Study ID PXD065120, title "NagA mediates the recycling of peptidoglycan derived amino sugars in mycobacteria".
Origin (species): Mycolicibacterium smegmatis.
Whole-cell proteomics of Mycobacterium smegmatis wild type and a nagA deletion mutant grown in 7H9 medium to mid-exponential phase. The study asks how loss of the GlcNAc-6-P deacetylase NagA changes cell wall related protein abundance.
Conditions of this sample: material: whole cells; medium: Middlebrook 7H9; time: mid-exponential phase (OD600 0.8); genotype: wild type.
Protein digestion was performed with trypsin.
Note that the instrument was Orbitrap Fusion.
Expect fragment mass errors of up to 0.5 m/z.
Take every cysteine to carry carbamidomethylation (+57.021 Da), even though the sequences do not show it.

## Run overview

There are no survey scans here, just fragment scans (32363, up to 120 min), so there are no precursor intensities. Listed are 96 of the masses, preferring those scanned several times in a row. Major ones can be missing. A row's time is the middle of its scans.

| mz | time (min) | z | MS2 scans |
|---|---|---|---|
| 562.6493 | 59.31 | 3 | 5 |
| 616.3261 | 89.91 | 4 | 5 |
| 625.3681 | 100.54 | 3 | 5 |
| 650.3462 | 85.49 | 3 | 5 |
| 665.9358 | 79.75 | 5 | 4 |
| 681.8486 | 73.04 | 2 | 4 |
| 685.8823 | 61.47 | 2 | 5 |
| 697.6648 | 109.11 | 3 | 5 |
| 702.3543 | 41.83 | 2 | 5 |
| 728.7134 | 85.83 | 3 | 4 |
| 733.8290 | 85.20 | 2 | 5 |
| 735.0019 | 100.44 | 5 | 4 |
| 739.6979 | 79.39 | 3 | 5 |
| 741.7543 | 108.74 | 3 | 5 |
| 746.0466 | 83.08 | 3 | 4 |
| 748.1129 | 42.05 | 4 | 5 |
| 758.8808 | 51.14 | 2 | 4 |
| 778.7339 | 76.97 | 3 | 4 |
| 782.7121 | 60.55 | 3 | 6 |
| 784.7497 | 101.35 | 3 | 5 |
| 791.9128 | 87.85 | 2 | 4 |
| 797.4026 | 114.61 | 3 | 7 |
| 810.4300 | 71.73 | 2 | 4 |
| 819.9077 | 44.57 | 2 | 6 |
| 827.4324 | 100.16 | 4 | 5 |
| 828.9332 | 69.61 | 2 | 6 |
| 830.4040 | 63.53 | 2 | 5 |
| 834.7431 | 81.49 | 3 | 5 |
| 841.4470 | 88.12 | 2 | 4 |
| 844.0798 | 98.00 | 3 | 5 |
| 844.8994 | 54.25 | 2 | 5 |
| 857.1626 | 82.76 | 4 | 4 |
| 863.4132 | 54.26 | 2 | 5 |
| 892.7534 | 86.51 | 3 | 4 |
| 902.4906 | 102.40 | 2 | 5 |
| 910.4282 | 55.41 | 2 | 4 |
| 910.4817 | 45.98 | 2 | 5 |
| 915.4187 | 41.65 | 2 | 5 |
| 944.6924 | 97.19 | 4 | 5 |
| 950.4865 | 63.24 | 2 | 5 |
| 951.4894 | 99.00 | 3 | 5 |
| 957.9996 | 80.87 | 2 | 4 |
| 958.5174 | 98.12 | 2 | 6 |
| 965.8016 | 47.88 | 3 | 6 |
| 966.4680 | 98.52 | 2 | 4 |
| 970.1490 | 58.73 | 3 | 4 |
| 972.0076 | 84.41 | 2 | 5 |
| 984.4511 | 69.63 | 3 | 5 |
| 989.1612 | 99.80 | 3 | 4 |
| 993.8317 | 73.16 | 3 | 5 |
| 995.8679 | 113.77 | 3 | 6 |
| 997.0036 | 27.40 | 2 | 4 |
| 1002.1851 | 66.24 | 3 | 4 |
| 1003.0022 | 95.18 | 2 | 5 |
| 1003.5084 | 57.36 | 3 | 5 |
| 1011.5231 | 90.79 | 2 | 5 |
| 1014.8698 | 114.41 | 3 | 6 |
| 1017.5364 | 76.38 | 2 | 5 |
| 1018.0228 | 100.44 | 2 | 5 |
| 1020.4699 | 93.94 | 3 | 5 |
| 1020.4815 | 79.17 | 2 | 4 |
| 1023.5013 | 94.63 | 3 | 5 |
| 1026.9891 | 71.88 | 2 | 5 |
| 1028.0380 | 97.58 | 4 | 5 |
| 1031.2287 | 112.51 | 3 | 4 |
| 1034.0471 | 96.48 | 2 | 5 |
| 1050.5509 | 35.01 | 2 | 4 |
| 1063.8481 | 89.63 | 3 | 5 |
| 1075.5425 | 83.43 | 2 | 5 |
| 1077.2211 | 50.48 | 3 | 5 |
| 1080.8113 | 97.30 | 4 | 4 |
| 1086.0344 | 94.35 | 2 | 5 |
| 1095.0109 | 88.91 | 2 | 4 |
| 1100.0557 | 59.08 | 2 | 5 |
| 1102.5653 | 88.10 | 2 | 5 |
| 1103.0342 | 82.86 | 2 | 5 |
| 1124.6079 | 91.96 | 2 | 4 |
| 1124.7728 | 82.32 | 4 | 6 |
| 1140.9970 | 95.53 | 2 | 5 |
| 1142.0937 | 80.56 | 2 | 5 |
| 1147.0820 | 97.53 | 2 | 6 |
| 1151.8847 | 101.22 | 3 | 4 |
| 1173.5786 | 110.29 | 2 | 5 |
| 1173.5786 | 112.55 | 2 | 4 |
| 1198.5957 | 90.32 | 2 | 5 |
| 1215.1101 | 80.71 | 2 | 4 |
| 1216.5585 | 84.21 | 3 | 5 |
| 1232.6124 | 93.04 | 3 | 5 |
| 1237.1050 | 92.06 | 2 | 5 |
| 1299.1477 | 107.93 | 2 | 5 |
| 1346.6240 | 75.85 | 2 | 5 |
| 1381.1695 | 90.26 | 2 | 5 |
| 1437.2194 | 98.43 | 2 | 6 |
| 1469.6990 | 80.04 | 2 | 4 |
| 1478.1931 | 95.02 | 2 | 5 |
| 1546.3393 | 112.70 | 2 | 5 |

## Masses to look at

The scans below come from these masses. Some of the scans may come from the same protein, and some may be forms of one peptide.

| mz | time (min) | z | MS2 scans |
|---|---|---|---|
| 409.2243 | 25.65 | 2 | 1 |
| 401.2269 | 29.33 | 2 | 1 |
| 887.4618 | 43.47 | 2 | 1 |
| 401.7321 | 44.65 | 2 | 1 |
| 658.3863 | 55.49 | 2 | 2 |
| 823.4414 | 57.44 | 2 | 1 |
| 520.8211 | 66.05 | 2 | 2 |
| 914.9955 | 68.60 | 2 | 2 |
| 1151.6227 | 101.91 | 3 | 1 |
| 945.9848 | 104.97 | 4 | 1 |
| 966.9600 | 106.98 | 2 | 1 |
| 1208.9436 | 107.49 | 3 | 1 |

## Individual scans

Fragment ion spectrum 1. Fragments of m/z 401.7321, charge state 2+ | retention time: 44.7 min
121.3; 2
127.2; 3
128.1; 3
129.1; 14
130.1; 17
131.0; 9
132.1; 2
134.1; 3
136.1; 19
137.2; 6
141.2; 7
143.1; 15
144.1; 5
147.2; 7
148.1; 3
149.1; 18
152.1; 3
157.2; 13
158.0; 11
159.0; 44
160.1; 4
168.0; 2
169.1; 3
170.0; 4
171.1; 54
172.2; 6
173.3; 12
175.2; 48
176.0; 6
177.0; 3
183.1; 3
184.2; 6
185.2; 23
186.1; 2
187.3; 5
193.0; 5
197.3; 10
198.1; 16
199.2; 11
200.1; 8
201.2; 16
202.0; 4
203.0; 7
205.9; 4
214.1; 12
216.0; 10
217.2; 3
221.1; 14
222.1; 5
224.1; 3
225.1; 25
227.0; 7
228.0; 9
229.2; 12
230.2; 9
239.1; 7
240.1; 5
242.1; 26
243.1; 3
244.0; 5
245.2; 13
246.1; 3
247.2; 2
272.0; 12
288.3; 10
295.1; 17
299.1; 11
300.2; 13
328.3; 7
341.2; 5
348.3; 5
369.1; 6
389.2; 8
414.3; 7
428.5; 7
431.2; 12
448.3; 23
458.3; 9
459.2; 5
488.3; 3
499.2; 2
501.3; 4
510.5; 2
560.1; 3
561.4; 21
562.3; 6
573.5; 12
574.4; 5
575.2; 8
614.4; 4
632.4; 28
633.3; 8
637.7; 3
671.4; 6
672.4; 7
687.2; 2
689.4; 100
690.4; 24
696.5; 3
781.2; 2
Possible sequences:
#1 IGALWSR: 0.98
Annotation:
a2	143.1
y1-H2O	157.2
immonium W	159.0
b2	171.1
y1	175.2
a3	214.1
b3	242.1
y2-NH3	245.2
y3-NH3	431.2
y3	448.3
y4	561.4
y4 13C	562.3
y5-H2O	614.4
y5	632.4
y5 13C	633.3
y6-H2O	671.4
y6	689.4
y6 13C	690.4

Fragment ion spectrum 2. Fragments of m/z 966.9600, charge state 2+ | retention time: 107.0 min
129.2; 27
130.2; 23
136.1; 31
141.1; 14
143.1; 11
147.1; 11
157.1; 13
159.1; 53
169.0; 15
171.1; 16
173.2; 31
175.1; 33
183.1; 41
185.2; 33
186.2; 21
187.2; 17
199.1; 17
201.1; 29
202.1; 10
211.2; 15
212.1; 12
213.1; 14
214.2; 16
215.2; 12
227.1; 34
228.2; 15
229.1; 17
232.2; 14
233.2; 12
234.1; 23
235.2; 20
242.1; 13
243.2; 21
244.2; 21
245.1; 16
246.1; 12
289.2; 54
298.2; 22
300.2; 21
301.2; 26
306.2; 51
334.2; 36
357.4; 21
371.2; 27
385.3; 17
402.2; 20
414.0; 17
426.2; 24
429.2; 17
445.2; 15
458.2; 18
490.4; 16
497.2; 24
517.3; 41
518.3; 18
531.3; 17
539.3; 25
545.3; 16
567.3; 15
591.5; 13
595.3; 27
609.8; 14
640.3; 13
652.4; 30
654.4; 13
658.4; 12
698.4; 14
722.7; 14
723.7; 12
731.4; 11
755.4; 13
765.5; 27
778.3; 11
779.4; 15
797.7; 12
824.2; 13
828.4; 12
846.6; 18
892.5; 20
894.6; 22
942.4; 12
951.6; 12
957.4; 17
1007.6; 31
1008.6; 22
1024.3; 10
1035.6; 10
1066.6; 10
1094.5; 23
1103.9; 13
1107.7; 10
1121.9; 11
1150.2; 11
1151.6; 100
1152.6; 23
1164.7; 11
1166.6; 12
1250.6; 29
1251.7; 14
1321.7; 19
Possible sequences:
#1 WFYDAVGSDLFDQITR: 0.99
Annotation:
immonium Y	136.1
y1-H2O	157.1
y1	175.1
a2	306.2
b2	334.2
y3-H2O	371.2
b3	497.2
y4	517.3
y4 13C	518.3
y6	779.4
y7	892.5
y8	1007.6
y8 13C	1008.6
y9	1094.5
y10	1151.6
y10 13C	1152.6
y11	1250.6
y11 13C	1251.7
y12	1321.7

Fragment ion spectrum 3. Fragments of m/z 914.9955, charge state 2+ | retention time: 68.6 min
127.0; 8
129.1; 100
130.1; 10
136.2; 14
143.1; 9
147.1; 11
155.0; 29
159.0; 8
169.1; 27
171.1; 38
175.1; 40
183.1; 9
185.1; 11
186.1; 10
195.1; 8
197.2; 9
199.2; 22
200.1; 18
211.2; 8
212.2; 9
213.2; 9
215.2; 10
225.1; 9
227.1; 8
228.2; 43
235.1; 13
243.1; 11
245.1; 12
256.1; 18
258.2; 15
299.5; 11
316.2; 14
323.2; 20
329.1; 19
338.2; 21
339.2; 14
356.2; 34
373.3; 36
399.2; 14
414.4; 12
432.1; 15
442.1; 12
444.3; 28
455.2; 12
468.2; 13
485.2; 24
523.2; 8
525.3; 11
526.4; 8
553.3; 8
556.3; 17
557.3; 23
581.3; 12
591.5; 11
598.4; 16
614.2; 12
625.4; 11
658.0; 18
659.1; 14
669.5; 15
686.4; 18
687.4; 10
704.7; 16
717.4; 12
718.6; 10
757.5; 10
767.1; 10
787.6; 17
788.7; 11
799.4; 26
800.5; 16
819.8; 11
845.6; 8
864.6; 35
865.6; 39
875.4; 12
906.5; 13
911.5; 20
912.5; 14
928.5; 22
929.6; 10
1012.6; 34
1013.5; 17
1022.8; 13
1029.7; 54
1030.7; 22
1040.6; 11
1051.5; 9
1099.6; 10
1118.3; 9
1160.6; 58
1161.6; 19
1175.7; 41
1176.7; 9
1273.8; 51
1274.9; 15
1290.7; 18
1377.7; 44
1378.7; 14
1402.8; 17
Possible sequences:
#1 VKAQEIMTELEIAPTR: 0.99
Annotation:
y1	175.1
b2-NH3	211.2
b2	228.2
y2-H2O	258.2
y3-NH3	356.2
y3	373.3
a4	399.2
y4	444.3
b5	556.3
y5	557.3
y6	686.4
y7	799.4
b7	800.5
y15^2+	865.6
y8-NH3	911.5
y8-NH3 13C	912.5
y8	928.5
y8 13C	929.6
b9-H2O or y9-NH3	1012.6
y9	1029.7
y9 13C	1030.7
y10	1160.6
y10 13C	1161.6
y11	1273.8
y11 13C	1274.9
y12	1402.8

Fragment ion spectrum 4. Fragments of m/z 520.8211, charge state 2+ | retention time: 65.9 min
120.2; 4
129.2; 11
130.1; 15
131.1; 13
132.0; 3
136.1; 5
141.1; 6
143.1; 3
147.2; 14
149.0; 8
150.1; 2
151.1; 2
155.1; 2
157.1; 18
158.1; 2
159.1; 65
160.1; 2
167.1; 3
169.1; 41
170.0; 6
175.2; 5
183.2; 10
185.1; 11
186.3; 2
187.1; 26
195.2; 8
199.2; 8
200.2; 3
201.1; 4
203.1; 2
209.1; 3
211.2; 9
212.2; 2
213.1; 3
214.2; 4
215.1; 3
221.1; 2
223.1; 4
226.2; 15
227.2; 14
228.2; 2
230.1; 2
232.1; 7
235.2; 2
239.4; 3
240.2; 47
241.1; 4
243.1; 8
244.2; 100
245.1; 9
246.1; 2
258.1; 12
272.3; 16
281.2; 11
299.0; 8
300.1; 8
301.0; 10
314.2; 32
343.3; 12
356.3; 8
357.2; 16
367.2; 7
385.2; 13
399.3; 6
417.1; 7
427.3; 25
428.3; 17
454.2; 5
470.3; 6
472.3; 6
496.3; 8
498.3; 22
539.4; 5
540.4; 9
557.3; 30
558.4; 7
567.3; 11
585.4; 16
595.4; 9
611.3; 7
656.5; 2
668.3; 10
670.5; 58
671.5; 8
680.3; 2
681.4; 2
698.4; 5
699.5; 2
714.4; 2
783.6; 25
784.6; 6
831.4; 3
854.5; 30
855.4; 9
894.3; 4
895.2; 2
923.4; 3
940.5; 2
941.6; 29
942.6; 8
Possible sequences:
#1 VSALLEALPK: 0.99
Annotation:
y1-H2O	129.2
y1-NH3	130.1
y1	147.2
a2	159.1
b2-H2O	169.1
b2	187.1
y2-H2O	226.2
b3-H2O	240.2
y2	244.2
b3	258.1
a4	343.3
y3	357.2
y5-H2O	539.4
y5-NH3	540.4
y5	557.3
y5 13C	558.4
a6	585.4
b6-H2O	595.4
y6	670.5
y6 13C	671.5
y7	783.6
y7 13C	784.6
y8	854.5
y8 13C	855.4
y9	941.6
y9 13C	942.6

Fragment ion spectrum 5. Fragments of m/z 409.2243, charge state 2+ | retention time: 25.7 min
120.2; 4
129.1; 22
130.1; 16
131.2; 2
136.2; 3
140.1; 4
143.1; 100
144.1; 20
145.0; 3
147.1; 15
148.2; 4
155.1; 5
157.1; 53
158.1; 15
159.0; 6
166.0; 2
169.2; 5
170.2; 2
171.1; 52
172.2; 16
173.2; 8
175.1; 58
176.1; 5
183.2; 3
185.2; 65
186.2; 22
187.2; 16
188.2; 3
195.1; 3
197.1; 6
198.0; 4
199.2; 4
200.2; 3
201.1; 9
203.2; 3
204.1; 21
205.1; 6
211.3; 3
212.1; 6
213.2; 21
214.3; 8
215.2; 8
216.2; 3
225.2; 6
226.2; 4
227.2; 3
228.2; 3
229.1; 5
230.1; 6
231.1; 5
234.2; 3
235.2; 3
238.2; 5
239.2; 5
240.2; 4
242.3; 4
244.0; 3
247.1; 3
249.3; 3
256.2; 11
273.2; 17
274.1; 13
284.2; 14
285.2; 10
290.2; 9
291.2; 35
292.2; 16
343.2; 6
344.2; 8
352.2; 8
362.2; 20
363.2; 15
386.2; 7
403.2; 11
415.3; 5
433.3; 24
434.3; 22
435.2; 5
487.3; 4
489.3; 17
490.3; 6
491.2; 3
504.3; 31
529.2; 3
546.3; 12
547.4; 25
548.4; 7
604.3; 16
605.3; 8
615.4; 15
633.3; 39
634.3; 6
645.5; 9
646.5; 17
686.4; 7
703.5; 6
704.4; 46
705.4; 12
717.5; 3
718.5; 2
Possible sequences:
#1 LAETLDR: 0.99
Annotation:
a2 or y1-H2O	157.1
y1	175.1
b2	185.2
y2-NH3	273.2
y2	290.2
y3-NH3	386.2
y3	403.2
b4	415.3
y4-NH3	487.3
y4	504.3
y5-H2O or a6	615.4
y5	633.3
y5 13C	634.3
y6	704.4
y6 13C	705.4

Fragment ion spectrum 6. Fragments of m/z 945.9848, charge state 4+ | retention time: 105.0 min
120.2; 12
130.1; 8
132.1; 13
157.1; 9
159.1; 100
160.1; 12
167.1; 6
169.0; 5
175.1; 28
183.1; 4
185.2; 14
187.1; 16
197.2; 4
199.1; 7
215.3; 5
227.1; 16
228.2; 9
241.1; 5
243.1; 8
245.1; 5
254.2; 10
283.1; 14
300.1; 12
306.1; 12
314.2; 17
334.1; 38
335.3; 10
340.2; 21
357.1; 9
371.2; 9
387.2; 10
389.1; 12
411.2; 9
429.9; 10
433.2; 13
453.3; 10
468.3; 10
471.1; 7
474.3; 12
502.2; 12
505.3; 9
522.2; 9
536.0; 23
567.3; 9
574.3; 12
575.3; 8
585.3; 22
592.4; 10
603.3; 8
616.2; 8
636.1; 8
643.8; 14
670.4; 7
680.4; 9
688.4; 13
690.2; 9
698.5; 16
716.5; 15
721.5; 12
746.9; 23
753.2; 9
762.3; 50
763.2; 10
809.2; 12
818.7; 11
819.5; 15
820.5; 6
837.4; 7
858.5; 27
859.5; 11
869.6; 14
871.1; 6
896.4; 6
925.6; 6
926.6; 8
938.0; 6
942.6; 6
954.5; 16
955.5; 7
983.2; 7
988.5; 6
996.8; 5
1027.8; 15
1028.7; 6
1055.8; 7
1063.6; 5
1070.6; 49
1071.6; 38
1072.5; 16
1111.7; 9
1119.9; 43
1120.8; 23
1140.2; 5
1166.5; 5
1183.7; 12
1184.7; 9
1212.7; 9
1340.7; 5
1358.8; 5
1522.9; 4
Possible sequences:
#1 FWVQEEPANQGAWPSFGLTLPEILPDHFTGLKR: 0.99
Annotation:
y1-H2O	157.1
immonium W	159.1
y1	175.1
a2	306.1
b2	334.1
y7^2+	429.9
b3	433.2
y9^2+	536.0
y5	574.3
y10^2+	592.4
b5	690.2
y6	721.5
y20^3+	746.9
y13^2+	762.3
y14^2+	818.7
b6	819.5
b6 13C	820.5
y7	858.5
y7 13C	859.5
y16^2+	925.6
b16^2+	938.0
y17^2+	954.5
y18^2+	1027.8
y9	1070.6
y9 13C	1071.6
y20^2+	1119.9
y10	1183.7
y10 13C	1184.7
y21^2+	1212.7
y13	1522.9

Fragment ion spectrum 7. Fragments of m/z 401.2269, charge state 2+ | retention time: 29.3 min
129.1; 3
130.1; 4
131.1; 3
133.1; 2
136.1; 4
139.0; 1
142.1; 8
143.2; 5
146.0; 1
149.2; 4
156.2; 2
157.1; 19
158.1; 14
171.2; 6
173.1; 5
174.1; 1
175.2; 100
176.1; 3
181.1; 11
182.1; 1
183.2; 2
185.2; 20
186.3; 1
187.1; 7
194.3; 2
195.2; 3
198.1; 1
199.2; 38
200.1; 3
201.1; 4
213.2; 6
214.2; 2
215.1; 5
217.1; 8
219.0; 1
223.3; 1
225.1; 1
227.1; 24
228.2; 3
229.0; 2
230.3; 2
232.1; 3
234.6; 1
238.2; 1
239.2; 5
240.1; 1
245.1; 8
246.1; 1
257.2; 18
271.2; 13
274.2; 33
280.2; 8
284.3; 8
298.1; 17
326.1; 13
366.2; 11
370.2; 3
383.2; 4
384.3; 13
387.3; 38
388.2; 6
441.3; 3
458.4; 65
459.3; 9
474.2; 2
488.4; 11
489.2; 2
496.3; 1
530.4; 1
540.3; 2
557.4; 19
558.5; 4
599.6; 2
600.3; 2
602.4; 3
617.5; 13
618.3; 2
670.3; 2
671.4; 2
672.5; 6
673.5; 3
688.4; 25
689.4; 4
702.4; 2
Possible sequences:
#1 EDVAIVR: 0.99
Annotation:
y1-H2O	157.1
y1	175.2
a2	217.1
b2-H2O	227.1
b2	245.1
y2-NH3	257.2
y2	274.2
b3-H2O	326.1
y3	387.3
y3 13C	388.2
y4-NH3	441.3
y4	458.4
y4 13C	459.3
y5	557.4
y5 13C	558.5
y6	672.5
y6 13C	673.5

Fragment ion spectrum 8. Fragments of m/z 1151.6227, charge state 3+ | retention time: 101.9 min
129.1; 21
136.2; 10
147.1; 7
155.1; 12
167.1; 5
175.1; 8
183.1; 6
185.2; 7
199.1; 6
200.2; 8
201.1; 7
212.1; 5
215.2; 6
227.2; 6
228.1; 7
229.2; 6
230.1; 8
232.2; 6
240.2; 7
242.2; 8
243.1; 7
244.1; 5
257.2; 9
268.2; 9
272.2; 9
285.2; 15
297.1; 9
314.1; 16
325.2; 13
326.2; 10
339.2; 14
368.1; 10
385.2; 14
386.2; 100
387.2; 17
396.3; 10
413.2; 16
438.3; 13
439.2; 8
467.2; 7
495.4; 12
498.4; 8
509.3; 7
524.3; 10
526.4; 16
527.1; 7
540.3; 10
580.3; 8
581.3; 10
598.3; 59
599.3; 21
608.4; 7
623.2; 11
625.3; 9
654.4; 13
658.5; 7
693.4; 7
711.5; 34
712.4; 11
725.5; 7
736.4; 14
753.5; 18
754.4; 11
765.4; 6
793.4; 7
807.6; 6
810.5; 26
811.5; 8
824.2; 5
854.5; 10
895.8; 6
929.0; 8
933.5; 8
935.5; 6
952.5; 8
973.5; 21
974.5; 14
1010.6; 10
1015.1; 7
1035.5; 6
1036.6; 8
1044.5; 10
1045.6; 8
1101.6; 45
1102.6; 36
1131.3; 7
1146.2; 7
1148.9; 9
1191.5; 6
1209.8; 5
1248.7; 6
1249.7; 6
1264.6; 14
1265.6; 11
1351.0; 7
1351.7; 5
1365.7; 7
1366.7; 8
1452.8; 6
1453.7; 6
Possible sequences:
#1 GAQGVLQVGPLKPSLNQTLVSTYGAYVLPDGPGR: 0.98
Annotation:
b2	129.1
immonium Y	136.2
y1	175.1
y2-NH3	215.2
y2	232.2
b3-NH3	240.2
b3	257.2
b4-NH3	297.1
b4	314.1
y4	386.2
y4 13C	387.2
b5	413.2
b6-NH3	509.3
b6	526.4
y6-H2O	580.3
y6-NH3	581.3
y6	598.3
y6 13C	599.3
b7	654.4
y7-H2O	693.4
y7	711.5
y7 13C	712.4
a8	725.5
b8-NH3	736.4
b8	753.5
b8 13C	754.4
y8 or b9	810.5
y9	973.5
y9 13C	974.5
y10	1044.5
y10 13C	1045.6
y11	1101.6
y11 13C	1102.6
y12	1264.6
y12 13C	1265.6
y13	1365.7
y14	1452.8
y14 13C	1453.7

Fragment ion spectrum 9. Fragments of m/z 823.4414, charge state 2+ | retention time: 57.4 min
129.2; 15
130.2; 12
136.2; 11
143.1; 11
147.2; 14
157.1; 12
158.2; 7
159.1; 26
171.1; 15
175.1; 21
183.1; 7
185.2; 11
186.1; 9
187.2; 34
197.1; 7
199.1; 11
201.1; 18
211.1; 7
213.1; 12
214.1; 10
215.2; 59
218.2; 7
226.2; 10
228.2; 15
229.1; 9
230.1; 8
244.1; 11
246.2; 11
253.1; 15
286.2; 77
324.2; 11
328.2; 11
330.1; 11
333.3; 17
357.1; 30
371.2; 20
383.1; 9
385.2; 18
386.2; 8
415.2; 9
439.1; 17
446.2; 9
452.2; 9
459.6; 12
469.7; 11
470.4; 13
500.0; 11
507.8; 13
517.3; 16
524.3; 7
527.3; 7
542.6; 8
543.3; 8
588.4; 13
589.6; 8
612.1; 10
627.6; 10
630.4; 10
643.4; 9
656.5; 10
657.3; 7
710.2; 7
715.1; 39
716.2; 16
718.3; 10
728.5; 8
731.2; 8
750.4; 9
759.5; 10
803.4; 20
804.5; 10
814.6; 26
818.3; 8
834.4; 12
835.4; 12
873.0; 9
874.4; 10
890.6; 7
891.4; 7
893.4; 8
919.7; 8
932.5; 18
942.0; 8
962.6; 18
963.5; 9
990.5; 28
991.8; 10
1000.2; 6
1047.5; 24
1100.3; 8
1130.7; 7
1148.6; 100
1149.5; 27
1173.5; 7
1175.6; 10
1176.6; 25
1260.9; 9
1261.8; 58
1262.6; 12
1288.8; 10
Possible sequences:
#1 TLAVITDESQAAATVR: 0.99
Annotation:
y1-H2O	157.1
y1	175.1
a2	187.2
b2-H2O	197.1
b2	215.2
b3	286.2
b4	385.2
y4	446.2
a5	470.4
y5	517.3
y10^2+	524.3
y6	588.4
y8	803.4
y8 13C	804.5
precursor-H2O^2+	814.6
y9	932.5
y10	1047.5
y11	1148.6
y11 13C	1149.5
y12	1261.8
y12 13C	1262.6

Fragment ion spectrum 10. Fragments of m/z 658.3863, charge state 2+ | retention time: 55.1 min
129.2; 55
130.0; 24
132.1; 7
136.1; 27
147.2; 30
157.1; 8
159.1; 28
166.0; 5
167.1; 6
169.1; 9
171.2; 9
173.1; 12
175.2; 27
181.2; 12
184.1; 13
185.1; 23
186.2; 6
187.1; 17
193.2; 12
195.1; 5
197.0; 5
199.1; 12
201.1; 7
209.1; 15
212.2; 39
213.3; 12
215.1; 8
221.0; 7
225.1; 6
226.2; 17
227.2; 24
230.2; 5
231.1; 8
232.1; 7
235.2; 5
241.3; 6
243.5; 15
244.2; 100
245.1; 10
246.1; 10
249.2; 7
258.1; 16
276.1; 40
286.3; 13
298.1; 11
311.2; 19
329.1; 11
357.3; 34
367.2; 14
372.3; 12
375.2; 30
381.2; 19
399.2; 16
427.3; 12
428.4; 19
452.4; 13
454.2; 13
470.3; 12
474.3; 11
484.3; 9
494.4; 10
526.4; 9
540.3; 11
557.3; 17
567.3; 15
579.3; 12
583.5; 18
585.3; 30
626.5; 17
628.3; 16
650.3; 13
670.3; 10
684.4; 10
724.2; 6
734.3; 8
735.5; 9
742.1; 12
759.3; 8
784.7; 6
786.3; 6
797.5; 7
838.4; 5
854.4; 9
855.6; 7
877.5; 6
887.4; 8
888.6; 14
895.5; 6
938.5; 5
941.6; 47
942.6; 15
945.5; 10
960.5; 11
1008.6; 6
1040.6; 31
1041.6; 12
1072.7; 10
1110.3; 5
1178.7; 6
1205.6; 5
Against scan 4, this peptide measures about 275.13 Da heavier. Shared peaks include scan 4's y1, y2, y3, y5, y6, y8 and y9.
Possible sequences:
#1 M[Oxidation]KVSALLEALPK: 0.99
Annotation:
y1-H2O	129.2
y1	147.2
y2-H2O	226.2
y2	244.2
b2-H2O	258.1
b2	276.1
y3	357.3
b3	375.2
y4	428.4
y5-NH3	540.3
y5	557.3
y11^2+ or b11^2+	585.3
b6-H2O	628.3
y6	670.3
y8	854.4
b8	888.6
y9	941.6
y9 13C	942.6
y10	1040.6
y10 13C	1041.6
b10	1072.7

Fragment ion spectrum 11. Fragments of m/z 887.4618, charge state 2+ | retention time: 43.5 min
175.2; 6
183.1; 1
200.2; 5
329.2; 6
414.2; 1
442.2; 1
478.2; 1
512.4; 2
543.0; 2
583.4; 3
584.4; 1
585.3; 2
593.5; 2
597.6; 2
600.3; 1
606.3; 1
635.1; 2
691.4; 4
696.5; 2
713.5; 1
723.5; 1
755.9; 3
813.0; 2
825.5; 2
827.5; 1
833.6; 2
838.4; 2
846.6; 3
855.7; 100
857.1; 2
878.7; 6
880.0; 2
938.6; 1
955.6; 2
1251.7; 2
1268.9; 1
Possible sequences:
#1 AQEIM[Oxidation]TELEIAPTRR: 0.99
Annotation:
y1	175.2
b2	200.2
b3	329.2
y5-NH3	583.4
y5-NH3 13C	584.4
y6-NH3	696.5
y6	713.5
y7-NH3	825.5
precursor-H2O^2+	878.7

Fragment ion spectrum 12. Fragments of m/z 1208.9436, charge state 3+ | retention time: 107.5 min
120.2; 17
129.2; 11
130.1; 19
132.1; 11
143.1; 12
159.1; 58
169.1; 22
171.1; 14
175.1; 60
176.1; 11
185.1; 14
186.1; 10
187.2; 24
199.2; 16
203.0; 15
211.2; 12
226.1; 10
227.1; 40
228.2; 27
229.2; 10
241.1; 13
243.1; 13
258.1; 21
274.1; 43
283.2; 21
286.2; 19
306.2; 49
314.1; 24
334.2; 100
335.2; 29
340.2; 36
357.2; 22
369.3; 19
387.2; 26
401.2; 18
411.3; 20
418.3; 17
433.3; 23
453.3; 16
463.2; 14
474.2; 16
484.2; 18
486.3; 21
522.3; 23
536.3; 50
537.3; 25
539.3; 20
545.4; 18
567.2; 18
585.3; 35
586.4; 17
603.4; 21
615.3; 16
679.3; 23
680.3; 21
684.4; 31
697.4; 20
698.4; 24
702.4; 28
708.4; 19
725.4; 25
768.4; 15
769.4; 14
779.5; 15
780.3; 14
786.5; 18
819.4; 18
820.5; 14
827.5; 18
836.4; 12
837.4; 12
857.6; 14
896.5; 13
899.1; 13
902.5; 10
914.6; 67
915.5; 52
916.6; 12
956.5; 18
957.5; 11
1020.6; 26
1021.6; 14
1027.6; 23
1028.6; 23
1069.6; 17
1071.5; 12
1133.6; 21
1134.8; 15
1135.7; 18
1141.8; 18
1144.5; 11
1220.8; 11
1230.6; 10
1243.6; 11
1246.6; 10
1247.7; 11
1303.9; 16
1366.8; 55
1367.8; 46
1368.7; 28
Relative to scan 6, this peptide measures about 156.10 Da lighter. Shared peaks include that scan's b2, b3 and b6. Moved by the same mass: scan 6's y5 to 418.3 (y4 here), y7 to 702.4 (y6 here), y9 to 914.6 (y8 here), y10 to 1027.6 (y9 here), y13 to 1366.8 (y12 here).
Possible sequences:
#1 FWVQEEPANQGAWPSFGLTLPEILPDHFTGLK: 0.90
Annotation:
immonium F	120.2
y1-H2O	129.2
immonium W	159.1
a2	306.2
b2	334.2
y4	418.3
b3	433.3
y6	702.4
b6	819.4
y8-H2O	896.5
y8	914.6
y9	1027.6
y12	1366.8
y12 13C	1367.8

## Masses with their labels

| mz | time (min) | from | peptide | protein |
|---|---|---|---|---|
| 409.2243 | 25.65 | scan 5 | LAETLDR | kgd |
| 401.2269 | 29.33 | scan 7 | EDVAIVR | kgd |
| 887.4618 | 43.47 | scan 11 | AQEIM[Oxidation]TELEIAPTRR | mIHF |
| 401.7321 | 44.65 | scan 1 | IGALWSR | Acetyl-CoA acetyltransferase (I7G375) |
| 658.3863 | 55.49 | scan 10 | M[Oxidation]KVSALLEALPK | mIHF |
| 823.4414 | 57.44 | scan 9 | TLAVITDESQAAATVR | Acetyl-CoA acetyltransferase (I7G375) |
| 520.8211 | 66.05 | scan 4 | VSALLEALPK | mIHF |
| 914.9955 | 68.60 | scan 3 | VKAQEIMTELEIAPTR | mIHF |
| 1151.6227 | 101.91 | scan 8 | GAQGVLQVGPLKPSLNQTLVSTYGAYVLPDGPGR | D-isomer specific 2-hydroxyacid dehydrogenase (A0R5A8) |
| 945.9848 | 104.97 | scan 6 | FWVQEEPANQGAWPSFGLTLPEILPDHFTGLKR | kgd |
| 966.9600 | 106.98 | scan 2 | WFYDAVGSDLFDQITR | egtD |
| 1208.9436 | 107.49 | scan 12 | FWVQEEPANQGAWPSFGLTLPEILPDHFTGLK | kgd |

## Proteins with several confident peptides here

- Scans 1 and 9: 2 peptides of Acetyl-CoA acetyltransferase (MSMEI_3524, I7G375). These scans cover residues 187-193 and 456-471 of its 490 residues.
- Scans 3, 4, 10 and 11: 4 peptides of Integration host factor (mIHF, A0QWS8). These scans cover residues 55-66 and 70-86 of its 105 residues.
- Scans 5, 6, 7 and 12: 4 peptides of Multifunctional 2-oxoglutarate metabolism enzyme (kgd, A0R2B1). These scans cover residues 1133-1139, 1151-1157 and 1165-1197 of its 1227 residues.